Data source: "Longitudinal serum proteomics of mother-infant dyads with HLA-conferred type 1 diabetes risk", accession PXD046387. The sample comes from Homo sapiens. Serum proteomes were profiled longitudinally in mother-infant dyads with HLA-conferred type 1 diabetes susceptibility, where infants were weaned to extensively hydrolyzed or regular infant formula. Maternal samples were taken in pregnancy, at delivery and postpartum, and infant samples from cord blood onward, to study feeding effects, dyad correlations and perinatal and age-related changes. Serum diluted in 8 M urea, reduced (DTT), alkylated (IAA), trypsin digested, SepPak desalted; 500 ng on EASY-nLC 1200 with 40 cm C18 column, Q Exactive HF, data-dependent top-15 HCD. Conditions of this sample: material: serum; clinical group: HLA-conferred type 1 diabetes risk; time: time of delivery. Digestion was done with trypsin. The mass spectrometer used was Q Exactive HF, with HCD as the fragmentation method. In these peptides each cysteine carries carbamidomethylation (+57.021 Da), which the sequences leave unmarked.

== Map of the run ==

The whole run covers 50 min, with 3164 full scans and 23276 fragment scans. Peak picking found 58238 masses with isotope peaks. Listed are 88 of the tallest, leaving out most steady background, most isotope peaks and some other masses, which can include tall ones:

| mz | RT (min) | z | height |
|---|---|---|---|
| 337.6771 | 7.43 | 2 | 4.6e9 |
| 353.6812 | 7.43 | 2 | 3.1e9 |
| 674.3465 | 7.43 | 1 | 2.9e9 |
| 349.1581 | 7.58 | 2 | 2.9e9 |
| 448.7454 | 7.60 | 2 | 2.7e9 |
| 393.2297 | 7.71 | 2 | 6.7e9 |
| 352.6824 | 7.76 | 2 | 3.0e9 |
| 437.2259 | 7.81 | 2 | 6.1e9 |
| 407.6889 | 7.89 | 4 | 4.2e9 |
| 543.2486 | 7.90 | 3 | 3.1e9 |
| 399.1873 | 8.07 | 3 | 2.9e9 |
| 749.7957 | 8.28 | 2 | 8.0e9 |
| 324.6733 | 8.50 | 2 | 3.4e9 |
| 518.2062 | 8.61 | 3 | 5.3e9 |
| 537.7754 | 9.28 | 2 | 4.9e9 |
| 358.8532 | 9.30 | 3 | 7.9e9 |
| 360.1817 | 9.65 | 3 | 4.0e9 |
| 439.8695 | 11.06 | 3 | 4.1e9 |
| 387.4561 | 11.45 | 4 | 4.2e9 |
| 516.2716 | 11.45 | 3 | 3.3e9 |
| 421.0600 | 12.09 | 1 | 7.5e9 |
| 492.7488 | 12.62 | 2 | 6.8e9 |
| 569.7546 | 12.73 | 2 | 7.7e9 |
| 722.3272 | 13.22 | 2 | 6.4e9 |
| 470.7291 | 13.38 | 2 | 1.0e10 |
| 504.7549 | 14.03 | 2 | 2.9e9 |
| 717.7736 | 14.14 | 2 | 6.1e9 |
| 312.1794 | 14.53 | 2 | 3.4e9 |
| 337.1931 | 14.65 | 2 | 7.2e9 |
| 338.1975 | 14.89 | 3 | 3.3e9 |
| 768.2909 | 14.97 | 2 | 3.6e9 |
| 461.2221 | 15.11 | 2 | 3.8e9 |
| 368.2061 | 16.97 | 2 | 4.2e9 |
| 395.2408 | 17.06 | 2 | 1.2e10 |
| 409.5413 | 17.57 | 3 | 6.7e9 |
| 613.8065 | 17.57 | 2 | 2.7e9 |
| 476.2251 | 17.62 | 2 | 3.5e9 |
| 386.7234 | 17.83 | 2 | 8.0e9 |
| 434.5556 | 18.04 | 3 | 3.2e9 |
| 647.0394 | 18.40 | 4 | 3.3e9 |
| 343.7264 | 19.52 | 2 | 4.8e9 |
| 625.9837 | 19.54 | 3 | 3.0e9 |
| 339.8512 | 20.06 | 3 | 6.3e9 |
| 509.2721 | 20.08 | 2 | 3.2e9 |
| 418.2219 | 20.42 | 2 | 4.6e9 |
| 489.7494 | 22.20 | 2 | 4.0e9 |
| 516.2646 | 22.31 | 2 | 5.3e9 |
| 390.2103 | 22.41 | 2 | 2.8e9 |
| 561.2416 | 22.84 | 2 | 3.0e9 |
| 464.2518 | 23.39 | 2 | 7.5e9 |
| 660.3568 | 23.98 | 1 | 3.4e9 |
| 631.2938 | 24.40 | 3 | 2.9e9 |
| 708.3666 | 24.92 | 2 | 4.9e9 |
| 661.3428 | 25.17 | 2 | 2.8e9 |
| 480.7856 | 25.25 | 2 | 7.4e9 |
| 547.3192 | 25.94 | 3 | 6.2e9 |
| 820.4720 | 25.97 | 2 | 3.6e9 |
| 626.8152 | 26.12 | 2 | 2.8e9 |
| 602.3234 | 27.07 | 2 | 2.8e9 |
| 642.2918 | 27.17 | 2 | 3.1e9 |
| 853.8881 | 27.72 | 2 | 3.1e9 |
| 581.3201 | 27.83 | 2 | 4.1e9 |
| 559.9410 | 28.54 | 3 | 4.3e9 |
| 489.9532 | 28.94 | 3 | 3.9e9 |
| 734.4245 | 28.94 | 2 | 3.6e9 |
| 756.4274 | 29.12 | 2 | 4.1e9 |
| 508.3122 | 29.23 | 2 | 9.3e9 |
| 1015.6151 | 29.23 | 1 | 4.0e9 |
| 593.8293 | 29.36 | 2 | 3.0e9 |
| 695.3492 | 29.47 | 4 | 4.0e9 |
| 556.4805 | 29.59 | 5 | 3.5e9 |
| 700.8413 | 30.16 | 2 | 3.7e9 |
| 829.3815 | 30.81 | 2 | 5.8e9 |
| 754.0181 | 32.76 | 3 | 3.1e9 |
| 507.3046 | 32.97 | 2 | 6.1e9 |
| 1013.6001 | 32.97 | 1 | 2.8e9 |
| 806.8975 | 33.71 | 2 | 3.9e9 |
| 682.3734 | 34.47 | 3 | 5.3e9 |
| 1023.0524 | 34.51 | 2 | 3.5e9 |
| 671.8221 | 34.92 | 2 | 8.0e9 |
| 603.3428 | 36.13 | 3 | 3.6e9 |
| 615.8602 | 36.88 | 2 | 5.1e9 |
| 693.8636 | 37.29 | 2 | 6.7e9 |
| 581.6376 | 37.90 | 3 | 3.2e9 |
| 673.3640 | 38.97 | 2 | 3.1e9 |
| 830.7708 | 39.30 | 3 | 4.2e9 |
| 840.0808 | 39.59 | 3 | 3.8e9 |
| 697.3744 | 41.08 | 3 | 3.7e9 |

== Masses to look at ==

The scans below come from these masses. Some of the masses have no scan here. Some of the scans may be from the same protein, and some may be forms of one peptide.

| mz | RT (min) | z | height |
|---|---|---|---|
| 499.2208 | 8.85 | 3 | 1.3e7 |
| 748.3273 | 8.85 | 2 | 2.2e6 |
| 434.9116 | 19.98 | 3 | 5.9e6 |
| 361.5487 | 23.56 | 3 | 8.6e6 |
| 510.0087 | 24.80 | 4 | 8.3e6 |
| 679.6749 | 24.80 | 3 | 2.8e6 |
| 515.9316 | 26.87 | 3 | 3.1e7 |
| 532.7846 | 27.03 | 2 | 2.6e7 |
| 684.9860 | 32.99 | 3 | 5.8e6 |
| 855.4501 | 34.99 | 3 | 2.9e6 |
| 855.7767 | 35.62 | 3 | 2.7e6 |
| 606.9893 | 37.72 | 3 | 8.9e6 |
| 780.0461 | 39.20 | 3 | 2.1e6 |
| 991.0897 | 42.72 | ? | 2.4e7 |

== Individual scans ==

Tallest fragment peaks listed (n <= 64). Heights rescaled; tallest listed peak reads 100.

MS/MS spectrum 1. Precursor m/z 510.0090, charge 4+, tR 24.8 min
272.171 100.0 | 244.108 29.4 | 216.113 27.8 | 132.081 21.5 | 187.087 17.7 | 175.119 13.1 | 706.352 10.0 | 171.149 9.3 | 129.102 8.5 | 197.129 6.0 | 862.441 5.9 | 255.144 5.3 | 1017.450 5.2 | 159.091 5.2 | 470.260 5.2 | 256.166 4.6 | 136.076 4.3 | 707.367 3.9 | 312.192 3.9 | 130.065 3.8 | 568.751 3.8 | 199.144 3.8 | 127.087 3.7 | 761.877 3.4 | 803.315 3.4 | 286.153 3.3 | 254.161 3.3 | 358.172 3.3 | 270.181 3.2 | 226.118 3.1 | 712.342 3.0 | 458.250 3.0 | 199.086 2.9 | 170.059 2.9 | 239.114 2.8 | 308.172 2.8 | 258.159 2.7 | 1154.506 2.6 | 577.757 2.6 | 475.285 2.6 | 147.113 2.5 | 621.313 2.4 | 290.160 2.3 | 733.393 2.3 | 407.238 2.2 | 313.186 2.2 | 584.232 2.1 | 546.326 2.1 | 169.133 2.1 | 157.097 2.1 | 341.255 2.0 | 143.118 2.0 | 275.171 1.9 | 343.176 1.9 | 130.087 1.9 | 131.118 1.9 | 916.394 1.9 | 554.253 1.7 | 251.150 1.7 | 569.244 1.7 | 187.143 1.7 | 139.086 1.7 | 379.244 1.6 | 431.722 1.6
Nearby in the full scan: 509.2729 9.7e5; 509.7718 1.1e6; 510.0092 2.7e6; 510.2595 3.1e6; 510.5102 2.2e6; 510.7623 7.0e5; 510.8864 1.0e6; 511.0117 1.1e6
Labelled peaks: y1 +R = 175.119, y2 +P = 272.171, b2 +GW = 244.108, b3 +V = 343.176, y2-18 = 254.161, y2-17 = 255.144, a2 = 216.113, internal-VG-28 = 129.102, internal-VG = 157.097, internal-VV-28 = 171.149, internal-VV = 199.144, internal-HT = 239.114, internal-IH = 251.150, internal-VVG = 256.166, internal-WV-28 = 258.159, internal-VGI = 270.181, internal-WV = 286.153, internal-GIH = 308.172, internal-DNK = 358.172, internal-VGIH = 407.238, immonium W = 159.091
Top hit: GWVVGIHTISDQDNKDPR
Match confidence: fairly high
From: Pappalysin-1 (PAPPA, Q13219)

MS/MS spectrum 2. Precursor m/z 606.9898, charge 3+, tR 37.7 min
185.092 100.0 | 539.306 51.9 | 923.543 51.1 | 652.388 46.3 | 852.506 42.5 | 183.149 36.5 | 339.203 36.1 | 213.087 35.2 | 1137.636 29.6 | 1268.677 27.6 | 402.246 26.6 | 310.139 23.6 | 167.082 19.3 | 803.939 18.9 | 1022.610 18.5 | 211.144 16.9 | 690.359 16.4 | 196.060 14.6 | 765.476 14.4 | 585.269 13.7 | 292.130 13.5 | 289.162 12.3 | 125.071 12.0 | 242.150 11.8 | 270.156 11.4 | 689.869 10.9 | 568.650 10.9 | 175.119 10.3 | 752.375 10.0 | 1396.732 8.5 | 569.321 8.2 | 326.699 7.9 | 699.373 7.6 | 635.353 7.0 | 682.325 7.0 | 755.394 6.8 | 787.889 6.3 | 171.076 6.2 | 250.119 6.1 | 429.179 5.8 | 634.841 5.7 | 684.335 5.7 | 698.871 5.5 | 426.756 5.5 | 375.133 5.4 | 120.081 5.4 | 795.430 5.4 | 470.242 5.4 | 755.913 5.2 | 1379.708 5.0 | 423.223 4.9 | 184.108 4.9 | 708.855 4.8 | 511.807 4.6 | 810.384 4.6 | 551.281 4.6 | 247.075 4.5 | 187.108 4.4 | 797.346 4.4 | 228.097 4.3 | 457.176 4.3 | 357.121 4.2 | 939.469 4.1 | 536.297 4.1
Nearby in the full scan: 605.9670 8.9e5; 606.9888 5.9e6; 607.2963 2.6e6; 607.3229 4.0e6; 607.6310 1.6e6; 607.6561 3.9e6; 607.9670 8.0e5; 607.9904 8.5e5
Labelled peaks: y1 +R = 175.119, y2 +N = 289.162, y3 +L = 402.246, y4 +H = 539.306, y4(2+) = 270.156, y5 +L = 652.388, y5(2+) = 326.699, y6 +I = 765.476, y7 +S = 852.506, y7(2+) = 426.756, y8 +A = 923.543, y9 +V = 1022.610, y9(2+) = 511.807, y10 +D = 1137.636, y10(2+) = 569.321, y11 +M = 1268.677, y11(2+) = 634.841, y12 +Q = 1396.732, y12(2+) = 698.871, y14(2+) +PL = 803.939, y14(3+) = 536.297, y15(3+) +P = 568.650, b2 +DP = 213.087, b3 +P = 310.139, b4 +L = 423.223, b5 +Q = 551.281, b6 +M = 682.325, b7 +D = 797.346, y12-17 = 1379.708, y12-18(2+) = 689.869, y12-17(2+) = 690.359, y14-17(2+) = 795.430, b3-18 = 292.130, a2 = 185.092, internal-PL-28 = 183.149, internal-PL = 211.144, internal-LQ = 242.150, internal-MD = 247.075, internal-PLQ = 339.203, internal-QMD = 375.133, internal-PLQM = 470.242, internal-PLQMD = 585.269, internal-PLQMDV = 684.335, y12(2+) 13C = 699.373
Top hit: DPPLQMDVASILHLNR
Match confidence: high
From: Pappalysin-1 (PAPPA, Q13219)

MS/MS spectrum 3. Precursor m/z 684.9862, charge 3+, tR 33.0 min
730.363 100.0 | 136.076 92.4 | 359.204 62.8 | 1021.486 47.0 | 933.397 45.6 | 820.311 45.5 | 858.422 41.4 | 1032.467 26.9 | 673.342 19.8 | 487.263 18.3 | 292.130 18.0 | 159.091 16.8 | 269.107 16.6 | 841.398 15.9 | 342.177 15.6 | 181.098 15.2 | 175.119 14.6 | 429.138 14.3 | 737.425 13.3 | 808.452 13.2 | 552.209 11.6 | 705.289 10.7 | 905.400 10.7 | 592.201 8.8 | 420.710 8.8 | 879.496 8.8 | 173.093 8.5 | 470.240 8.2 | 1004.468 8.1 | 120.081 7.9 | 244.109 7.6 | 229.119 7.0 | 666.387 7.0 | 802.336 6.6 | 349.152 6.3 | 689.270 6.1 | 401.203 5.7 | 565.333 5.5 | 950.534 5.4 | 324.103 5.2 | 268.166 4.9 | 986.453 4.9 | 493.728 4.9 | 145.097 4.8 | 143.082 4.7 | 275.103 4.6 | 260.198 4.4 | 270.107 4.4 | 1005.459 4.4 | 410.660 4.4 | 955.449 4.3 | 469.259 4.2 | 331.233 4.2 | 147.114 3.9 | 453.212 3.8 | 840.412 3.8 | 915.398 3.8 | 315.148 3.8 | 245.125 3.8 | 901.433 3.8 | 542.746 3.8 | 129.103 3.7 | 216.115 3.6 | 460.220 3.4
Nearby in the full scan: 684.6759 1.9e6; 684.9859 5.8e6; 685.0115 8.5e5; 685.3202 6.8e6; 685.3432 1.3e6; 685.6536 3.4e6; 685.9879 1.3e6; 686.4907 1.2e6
Labelled peaks: y1 +R = 175.119, y3 +PS = 359.204, y4 +Q = 487.263, y5 +W = 673.342, y6 +G = 730.363, y7 +Q = 858.422, y8 +Y = 1021.486, b2 +MH = 269.107, b3 +C = 429.138, b4 +Y = 592.201, b5 +L = 705.289, b6 +D = 820.311, b6(2+) = 410.660, b7 +L = 933.397, b8 +V = 1032.467, y2-17 = 245.125, y3-17 = 342.177, y4-17 = 470.240, y7-18 = 840.412, y7-17 = 841.398, y7-18(2+) = 420.710, y8-17 = 1004.468, a7 = 905.400, internal-GW-28 = 216.115, internal-LD = 229.119, internal-GW = 244.109, internal-YQ = 292.130, internal-WQ = 315.148, internal-CY = 324.103, internal-YQG = 349.152, internal-CYLD = 552.209, immonium Y = 136.076, immonium W = 159.091
Top hit: MHCYLDLVYQGWQPSR
Match confidence: high
From: Pappalysin-1 (PAPPA, Q13219)

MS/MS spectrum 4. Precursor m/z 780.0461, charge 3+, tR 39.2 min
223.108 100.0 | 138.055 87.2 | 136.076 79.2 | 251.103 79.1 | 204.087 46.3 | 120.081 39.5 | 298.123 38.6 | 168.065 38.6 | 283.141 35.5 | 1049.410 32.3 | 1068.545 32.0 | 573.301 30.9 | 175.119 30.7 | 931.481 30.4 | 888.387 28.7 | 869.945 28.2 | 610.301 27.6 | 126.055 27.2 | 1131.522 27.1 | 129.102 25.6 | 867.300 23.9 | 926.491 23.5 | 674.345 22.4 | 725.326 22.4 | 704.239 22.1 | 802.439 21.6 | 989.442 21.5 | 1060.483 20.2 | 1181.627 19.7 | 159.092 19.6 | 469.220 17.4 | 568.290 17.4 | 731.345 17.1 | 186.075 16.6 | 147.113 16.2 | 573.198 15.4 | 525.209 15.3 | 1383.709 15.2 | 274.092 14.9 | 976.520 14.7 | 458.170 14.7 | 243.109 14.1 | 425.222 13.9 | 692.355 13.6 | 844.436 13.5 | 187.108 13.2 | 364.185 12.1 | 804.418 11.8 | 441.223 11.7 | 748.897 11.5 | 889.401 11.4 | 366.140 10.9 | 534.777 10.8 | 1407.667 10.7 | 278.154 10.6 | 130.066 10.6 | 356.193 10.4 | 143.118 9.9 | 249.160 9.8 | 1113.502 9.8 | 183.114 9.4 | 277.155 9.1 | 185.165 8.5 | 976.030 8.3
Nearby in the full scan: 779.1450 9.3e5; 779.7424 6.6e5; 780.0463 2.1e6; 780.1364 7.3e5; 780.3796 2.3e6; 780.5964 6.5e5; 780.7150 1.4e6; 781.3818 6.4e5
Labelled peaks: y1 +K = 147.113, y2 +M = 278.154, y3 +F = 425.222, y5 +GQ = 610.301, y6 +D = 725.326, y7 +Y = 888.387, y8 +T = 989.442, y9 +A = 1060.483, y10 +A = 1131.522, y12 +YL = 1407.667, b2 +SY = 251.103, b3 +L = 364.185, b8 = 931.481, y1-18 = 129.102, y10-18 = 1113.502, a2 = 223.108, internal-PGQ = 283.141, internal-PGQW = 469.220, internal-PGQWV = 568.290, immonium F = 120.081, immonium Y = 136.076, immonium W = 159.092
Top hit: SYLPGQWVYLAATYDGQFMK
Match confidence: high
From: Pappalysin-1 (PAPPA, Q13219)

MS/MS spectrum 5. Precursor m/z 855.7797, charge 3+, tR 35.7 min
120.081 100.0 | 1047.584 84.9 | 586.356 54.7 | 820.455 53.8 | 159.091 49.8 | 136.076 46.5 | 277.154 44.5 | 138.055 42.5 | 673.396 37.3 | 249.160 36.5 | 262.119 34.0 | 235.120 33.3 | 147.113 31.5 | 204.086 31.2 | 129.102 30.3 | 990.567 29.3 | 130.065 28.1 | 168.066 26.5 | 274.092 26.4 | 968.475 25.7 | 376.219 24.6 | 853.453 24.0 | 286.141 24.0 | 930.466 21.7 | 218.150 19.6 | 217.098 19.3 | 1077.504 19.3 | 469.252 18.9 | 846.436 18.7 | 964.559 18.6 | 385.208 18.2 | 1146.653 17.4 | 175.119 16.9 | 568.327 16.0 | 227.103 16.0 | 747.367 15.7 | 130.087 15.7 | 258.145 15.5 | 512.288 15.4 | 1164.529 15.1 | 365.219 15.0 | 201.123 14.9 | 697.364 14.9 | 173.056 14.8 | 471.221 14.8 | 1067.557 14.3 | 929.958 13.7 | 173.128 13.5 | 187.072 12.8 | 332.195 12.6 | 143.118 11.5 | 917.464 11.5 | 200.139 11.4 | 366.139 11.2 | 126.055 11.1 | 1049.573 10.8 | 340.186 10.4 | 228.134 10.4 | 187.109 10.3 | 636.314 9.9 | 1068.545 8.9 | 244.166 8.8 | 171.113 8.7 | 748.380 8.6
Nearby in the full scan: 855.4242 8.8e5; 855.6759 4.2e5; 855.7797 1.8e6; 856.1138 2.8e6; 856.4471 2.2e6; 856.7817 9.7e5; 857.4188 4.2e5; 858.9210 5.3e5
Labelled peaks: y1 +K = 147.113, y5 = 586.356, y7 +FS = 820.455, y9 +GI = 990.567, y10 +G = 1047.584, y11 +V = 1146.653, b2 +LY = 277.154, b3 +V = 376.219, b7 = 747.367, b8 +V = 846.436, b9 +A = 917.464, y1-18 = 129.102, y1-17 = 130.087, y2-17 = 258.145, a2 = 249.160, internal-VA-28 = 143.118, internal-VA = 171.113, internal-N[Deamidated]G = 173.056, internal-GE = 187.072, internal-QV-28 = 200.139, internal-QV = 228.134, immonium F = 120.081, immonium Y = 136.076
Top hit: LYVN[Deamidated]GAQVATSGEQVGGIFSPLTQK
Match confidence: fairly high
Other contenders: LYVNGAQ[Deamidated]VATSGEQVGGIFSPLTQK (very low)
From: Pappalysin-1 (PAPPA, Q13219)

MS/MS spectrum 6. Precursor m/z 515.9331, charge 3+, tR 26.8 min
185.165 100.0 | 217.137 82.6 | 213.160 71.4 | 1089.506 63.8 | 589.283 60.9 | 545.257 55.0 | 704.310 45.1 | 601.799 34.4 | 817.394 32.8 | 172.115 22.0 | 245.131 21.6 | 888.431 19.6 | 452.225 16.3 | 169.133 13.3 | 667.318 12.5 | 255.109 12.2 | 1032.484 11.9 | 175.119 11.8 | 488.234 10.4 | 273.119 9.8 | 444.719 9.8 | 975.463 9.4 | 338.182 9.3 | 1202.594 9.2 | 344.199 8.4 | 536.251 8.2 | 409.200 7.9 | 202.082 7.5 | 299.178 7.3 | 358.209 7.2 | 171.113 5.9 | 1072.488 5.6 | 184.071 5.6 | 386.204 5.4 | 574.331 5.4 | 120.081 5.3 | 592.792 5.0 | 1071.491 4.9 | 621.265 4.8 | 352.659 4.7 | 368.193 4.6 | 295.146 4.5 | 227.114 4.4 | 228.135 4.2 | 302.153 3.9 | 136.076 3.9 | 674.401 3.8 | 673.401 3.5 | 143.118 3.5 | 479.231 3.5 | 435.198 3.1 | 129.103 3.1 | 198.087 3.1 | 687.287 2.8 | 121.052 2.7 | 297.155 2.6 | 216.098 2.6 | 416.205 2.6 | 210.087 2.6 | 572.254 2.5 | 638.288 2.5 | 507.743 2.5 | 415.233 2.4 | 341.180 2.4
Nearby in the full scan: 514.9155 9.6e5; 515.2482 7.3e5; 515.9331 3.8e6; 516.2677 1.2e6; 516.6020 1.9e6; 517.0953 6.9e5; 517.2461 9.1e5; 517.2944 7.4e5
Labelled peaks: y1 +R = 175.119, y2 +Y = 338.182, y3 +N = 452.225, y4 +H = 589.283, y4(2+) = 295.146, y5 +N[Deamidated] = 704.310, y5(2+) = 352.659, y6 +L = 817.394, y6(2+) = 409.200, y7 +A = 888.431, y7(2+) = 444.719, y8 +S = 975.463, y8(2+) = 488.234, y9 +G = 1032.484, y10 +G = 1089.506, y10(2+) = 545.257, y11 +L = 1202.594, y11(2+) = 601.799, y12(2+) +M = 667.318, b2 +VL = 213.160, b3 +M = 344.199, y3-17 = 435.198, y4-17 = 572.254, y5-17 = 687.287, y8-18(2+) = 479.231, y9-18(2+) = 507.743, y10-18 = 1071.491, y10-17 = 1072.488, y10-18(2+) = 536.251, y11-18(2+) = 592.792, a2 = 185.165, internal-LG-28 = 143.118, internal-LG = 171.113, internal-GGS-18 = 184.071, internal-GSA-18 = 198.087, internal-GGS = 202.082, internal-GSA = 216.098, internal-LM-28 = 217.137, internal-LGG = 228.135, internal-LM = 245.131, internal-GGSA = 273.119, internal-MLG = 302.153, immonium Y = 136.076
Top hit: VLMLGGSALN[Deamidated]HNYR
Match confidence: high
From: Pappalysin-1 (PAPPA, Q13219)

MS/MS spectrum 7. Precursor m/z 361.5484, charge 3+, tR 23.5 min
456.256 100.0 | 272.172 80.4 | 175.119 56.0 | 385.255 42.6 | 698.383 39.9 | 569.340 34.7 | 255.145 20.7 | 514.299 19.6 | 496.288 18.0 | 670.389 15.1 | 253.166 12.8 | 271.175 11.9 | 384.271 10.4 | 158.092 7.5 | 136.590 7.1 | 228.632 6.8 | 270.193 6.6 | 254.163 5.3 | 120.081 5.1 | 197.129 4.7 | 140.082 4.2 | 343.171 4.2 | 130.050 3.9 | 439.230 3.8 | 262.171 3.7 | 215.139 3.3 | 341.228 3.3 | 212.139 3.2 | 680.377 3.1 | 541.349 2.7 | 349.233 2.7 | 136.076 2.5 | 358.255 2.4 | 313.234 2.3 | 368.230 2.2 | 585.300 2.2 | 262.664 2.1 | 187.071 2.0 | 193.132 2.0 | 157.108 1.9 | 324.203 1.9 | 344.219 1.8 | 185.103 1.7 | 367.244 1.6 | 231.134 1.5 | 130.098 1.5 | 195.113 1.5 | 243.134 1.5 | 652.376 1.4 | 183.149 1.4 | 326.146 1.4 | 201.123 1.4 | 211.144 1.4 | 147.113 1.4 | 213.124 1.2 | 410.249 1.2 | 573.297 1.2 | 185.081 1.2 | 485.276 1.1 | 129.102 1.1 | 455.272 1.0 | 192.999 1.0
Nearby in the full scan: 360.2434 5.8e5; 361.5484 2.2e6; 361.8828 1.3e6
Labelled peaks: y1 +R = 175.119, y2 +P = 272.172, y2(2+) = 136.590, y3 +L = 385.255, y3(2+) = 193.132, y4 +E = 514.299, y8(2+) = 485.276, b2 +LR = 270.193, b3 +A = 341.228, b4 +D = 456.256, b4(2+) = 228.632, b5 +L = 569.340, b6 +E = 698.383, y1-18 = 157.108, y1-17 = 158.092, y2-18 = 254.163, y2-17 = 255.145, y3-18 = 367.244, y3-17 = 368.230, y4-18 = 496.288, b2-17 = 253.166, b3-17 = 324.203, b4-17 = 439.230, b6-18 = 680.377, a3 = 313.234, a5 = 541.349, a6 = 670.389, internal-LP-28 = 183.149, internal-AD = 187.071, internal-LP = 211.144, internal-LE-28 = 215.139, internal-LE = 243.134, internal-RAD = 343.171
Top hit: LRADLELPR
Match confidence: high
From: Pappalysin-1 (PAPPA, Q13219)

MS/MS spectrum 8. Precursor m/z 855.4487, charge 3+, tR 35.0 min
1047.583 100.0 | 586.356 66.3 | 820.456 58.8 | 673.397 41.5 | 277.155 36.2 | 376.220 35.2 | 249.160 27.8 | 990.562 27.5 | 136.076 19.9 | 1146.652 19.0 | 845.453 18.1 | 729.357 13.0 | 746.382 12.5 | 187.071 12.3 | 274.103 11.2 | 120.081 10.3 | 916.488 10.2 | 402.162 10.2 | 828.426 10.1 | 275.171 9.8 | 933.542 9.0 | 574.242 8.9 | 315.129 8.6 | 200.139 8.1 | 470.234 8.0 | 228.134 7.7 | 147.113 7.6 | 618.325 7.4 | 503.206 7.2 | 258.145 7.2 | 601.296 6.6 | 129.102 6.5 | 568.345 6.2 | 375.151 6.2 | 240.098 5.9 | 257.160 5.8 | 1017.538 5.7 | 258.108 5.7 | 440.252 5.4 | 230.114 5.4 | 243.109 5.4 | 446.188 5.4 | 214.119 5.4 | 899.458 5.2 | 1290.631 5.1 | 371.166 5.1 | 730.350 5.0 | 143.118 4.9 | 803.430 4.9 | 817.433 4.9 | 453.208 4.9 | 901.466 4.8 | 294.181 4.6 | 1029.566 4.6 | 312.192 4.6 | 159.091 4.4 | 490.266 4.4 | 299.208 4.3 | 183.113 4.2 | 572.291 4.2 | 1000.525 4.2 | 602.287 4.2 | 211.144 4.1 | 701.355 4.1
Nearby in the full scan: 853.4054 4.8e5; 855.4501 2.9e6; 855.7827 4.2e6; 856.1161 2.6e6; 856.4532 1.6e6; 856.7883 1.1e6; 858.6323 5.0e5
Compared with scan 5, the neutral mass is about 0.99 Da lighter. Recurring here: scan 5's b2, b3, y1, y5, y7, y9, y10 and y11. Moved by the same mass: scan 5's b7 to 746.382, b8 to 845.453, b9 to 916.488.
Labelled peaks: y1 +K = 147.113, y2 +Q = 275.171, y5 +PLT = 586.356, y7 +FS = 820.456, y8 +I = 933.542, y9 +G = 990.562, y10 +G = 1047.583, y11 +V = 1146.652, b2 +LY = 277.155, b3 +V = 376.220, b4 +N = 490.266, b6 +GA = 618.325, b7 +Q = 746.382, b8 +V = 845.453, b9 +A = 916.488, b10 +T = 1017.538, b13 +SGE = 1290.631, y1-18 = 129.102, y2-18 = 257.160, y2-17 = 258.145, y5-18 = 568.345, y7-17 = 803.430, y10-18 = 1029.566, y18-17(2+) = 901.466, b6-17 = 601.296, b7-17 = 729.357, b8-17 = 828.426, b9-17 = 899.458, a2 = 249.160, internal-GE = 187.071, internal-QV-28 = 200.139, internal-PL = 211.144, internal-VN = 214.119, internal-QV = 228.134, internal-TQ = 230.114, internal-EQ-18 = 240.098, internal-NGA = 243.109, internal-EQ = 258.108, internal-SGE = 274.103, internal-PLT-18 = 294.181, internal-PLT = 312.192, internal-GEQ = 315.129, internal-NGAQ = 371.166, internal-TSGE = 375.151, internal-SGEQ = 402.162, internal-PLTQ = 440.252, immonium F = 120.081, immonium Y = 136.076
Top hit: LYVNGAQVATSGEQVGGIFSPLTQK
Match confidence: high
From: Pappalysin-1 (PAPPA, Q13219)

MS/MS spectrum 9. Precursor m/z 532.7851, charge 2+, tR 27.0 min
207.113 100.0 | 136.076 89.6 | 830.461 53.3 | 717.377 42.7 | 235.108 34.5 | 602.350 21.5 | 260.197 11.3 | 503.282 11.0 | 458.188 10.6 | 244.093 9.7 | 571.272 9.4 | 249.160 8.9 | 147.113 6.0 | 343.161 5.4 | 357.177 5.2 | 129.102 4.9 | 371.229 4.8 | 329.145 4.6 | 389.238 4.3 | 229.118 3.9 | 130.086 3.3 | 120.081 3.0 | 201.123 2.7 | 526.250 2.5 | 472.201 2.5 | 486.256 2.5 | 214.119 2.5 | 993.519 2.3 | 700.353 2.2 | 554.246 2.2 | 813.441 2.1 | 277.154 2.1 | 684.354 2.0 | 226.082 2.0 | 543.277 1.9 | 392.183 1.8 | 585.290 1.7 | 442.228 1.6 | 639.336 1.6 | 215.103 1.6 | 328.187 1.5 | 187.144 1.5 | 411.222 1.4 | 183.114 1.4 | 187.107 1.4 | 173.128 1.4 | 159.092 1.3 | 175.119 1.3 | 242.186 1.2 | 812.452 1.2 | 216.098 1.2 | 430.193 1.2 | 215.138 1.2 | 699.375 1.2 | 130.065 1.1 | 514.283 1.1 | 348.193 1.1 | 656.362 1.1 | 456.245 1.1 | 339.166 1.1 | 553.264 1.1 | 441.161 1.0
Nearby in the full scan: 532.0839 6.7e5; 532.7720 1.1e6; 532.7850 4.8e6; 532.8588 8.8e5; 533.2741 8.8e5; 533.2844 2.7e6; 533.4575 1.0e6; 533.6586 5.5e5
Labelled peaks: y1 +K = 147.113, y2 +L = 260.197, y3 +E = 389.238, y4 +N = 503.282, y5 +V = 602.350, y6 +D = 717.377, y7 +L = 830.461, y8 +Y = 993.519, b2 +AY = 235.108, b3 +L = 348.193, y1-18 = 129.102, y1-17 = 130.086, y2-18 = 242.186, y3-18 = 371.229, y4-17 = 486.256, y6-17 = 700.353, y7-18 = 812.452, y7-17 = 813.441, a2 = 207.113, internal-DV-28 = 187.107, internal-LD-28 = 201.123, internal-VN = 214.119, internal-DV = 215.103, internal-NE-28 = 216.098, internal-NE-18 = 226.082, internal-LD = 229.118, internal-NE = 244.093, internal-YL-28 = 249.160, internal-YL = 277.154, internal-LDV = 328.187, internal-DVN = 329.145, internal-NEL-18 = 339.166, internal-VNE = 343.161, internal-NEL = 357.177, internal-YLD = 392.183, internal-LDVN = 442.228, internal-VNEL = 456.245, internal-DVNE = 458.188, immonium Y = 136.076
Top hit: AYLDVNELK
Match confidence: high
From: Pappalysin-1 (PAPPA, Q13219)

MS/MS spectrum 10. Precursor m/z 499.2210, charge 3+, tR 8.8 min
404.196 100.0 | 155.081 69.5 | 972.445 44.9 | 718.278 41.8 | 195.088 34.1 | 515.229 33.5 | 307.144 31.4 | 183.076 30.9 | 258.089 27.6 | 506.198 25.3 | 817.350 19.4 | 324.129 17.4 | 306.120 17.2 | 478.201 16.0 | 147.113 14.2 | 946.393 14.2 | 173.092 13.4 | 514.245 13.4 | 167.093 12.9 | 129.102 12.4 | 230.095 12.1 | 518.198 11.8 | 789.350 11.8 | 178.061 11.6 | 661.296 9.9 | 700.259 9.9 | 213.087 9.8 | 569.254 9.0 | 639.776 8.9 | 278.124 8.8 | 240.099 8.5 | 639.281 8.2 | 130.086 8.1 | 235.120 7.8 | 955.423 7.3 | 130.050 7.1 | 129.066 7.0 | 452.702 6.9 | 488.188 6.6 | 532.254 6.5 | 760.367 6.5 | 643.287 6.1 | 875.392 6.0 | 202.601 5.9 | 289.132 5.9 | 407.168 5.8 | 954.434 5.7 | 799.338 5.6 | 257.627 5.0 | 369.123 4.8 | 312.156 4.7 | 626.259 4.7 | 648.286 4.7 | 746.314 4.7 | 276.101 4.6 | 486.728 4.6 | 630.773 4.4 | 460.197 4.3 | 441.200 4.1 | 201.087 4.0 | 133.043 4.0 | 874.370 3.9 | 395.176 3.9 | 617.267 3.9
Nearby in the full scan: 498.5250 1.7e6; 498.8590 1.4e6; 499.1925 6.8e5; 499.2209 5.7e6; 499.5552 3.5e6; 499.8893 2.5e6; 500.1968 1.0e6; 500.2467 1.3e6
Labelled peaks: y1 +K = 147.113, y2 +C = 307.144, y3 +P = 404.196, y3(2+) = 202.601, y4 +Q = 532.254, y5 +E = 661.296, y6 +V = 760.367, y7 +D = 875.392, y8 +P = 972.445, y8(2+) = 486.728, y11(2+) +EGH = 648.286, b2 +EA = 201.087, y1-18 = 129.102, y1-17 = 130.086, y2-18 = 289.132, y4-18 = 514.245, y4-17 = 515.229, y5-18 = 643.287, y8-18 = 954.434, y8-17 = 955.423, y11-18(2+) = 639.281, y11-17(2+) = 639.776, b2-18 = 183.076, b5-18 = 506.198, b7-18 = 718.278, b8-18 = 817.350, b9-18 = 946.393, a2 = 173.092, internal-GH-28 = 167.093, internal-GH = 195.088, internal-PD = 213.087, internal-PC-28 = 230.095, internal-HP = 235.120, internal-PC = 258.089, internal-EGH-18 = 306.120, internal-PDV = 312.156, internal-EGH = 324.129, internal-GHPD = 407.168, internal-PDVE = 441.200, internal-PDVEQ = 569.254, immonium C(cam) = 133.043
Top hit: EAEGHPDVEQPCK
Match confidence: high
From: Pappalysin-1 (PAPPA, Q13219)

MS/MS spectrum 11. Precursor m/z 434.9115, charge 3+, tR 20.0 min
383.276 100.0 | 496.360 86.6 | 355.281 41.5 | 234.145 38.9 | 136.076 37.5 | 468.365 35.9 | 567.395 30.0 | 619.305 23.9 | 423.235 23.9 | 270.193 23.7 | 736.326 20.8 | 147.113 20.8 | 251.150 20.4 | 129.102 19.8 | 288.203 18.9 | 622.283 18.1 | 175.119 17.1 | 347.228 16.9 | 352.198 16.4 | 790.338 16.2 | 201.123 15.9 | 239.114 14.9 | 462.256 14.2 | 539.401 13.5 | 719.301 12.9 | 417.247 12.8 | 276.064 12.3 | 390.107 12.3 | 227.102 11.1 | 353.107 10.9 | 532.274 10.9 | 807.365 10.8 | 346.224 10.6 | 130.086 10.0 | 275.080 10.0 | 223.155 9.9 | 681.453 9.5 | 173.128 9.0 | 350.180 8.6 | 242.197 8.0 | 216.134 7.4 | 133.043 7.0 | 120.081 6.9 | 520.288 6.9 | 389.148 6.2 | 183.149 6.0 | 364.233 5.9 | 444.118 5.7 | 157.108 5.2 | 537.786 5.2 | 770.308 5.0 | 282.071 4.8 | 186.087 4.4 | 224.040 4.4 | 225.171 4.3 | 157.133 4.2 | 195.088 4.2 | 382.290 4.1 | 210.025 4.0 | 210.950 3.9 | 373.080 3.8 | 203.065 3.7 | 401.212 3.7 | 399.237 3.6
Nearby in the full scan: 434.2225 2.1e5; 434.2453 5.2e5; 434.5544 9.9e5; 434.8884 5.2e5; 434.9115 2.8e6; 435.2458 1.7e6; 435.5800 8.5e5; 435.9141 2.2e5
Labelled peaks: y1 +K = 147.113, y2 +S = 234.145, y3 +I = 347.228, y4 +D = 462.256, y5 +C = 622.283, y6 +N = 736.326, y7 +A = 807.365, b2 +RL = 270.193, b3 +I = 383.276, b4 +L = 496.360, b5 +A = 567.395, y1-18 = 129.102, y1-17 = 130.086, y2-18 = 216.134, y6-17 = 719.301, y7-17 = 790.338, a2 = 242.197, a3 = 355.281, a4 = 468.365, a5 = 539.401, internal-IS-28 = 173.128, internal-AN = 186.087, internal-IS = 201.123, internal-NC = 275.080, internal-CD = 276.064, internal-CDI = 389.148, internal-NCD = 390.107, immonium C(cam) = 133.043
Top hit: RLILANCDISK
Match confidence: high
From: Pappalysin-1 (PAPPA, Q13219)
Looks chimeric with: THLAPYSDELR, charge 3, m/z 434.55; its peaks: y1 = 175.119, b2 = 239.114, y2 = 288.203, b3 = 352.198, y3 = 417.247, b4 = 423.235, b5 = 520.288, y4 = 532.274, y5 = 619.305

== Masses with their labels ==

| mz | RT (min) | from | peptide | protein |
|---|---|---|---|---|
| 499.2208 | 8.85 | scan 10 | EAEGHPDVEQPCK | PAPPA |
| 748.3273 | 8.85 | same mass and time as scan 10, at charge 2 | EAEGHPDVEQPCK | PAPPA |
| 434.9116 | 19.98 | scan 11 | RLILANCDISK | PAPPA |
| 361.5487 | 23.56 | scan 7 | LRADLELPR | PAPPA |
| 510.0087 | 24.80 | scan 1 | GWVVGIHTISDQDNKDPR | PAPPA |
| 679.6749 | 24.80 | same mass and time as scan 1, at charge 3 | GWVVGIHTISDQDNKDPR | PAPPA |
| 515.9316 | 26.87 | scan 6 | VLMLGGSALN[Deamidated]HNYR | PAPPA |
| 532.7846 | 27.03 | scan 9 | AYLDVNELK | PAPPA |
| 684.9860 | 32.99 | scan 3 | MHCYLDLVYQGWQPSR | PAPPA |
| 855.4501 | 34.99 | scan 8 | LYVNGAQVATSGEQVGGIFSPLTQK | PAPPA |
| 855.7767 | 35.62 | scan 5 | LYVN[Deamidated]GAQVATSGEQVGGIFSPLTQK (site uncertain) | PAPPA |
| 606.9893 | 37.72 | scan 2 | DPPLQMDVASILHLNR | PAPPA |
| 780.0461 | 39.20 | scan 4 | SYLPGQWVYLAATYDGQFMK | PAPPA |
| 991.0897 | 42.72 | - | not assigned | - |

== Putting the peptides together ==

- Scans 1, 2, 3, 4, 5, 6, 7, 8, 9, 10 and 11: 10 peptides of Pappalysin-1 (PAPPA, Q13219). These scans cover residues 108-116, 152-169, 190-234, 237-250, 408-418, 494-502, 655-670, 742-754 and 891-906 of its 1627 residues.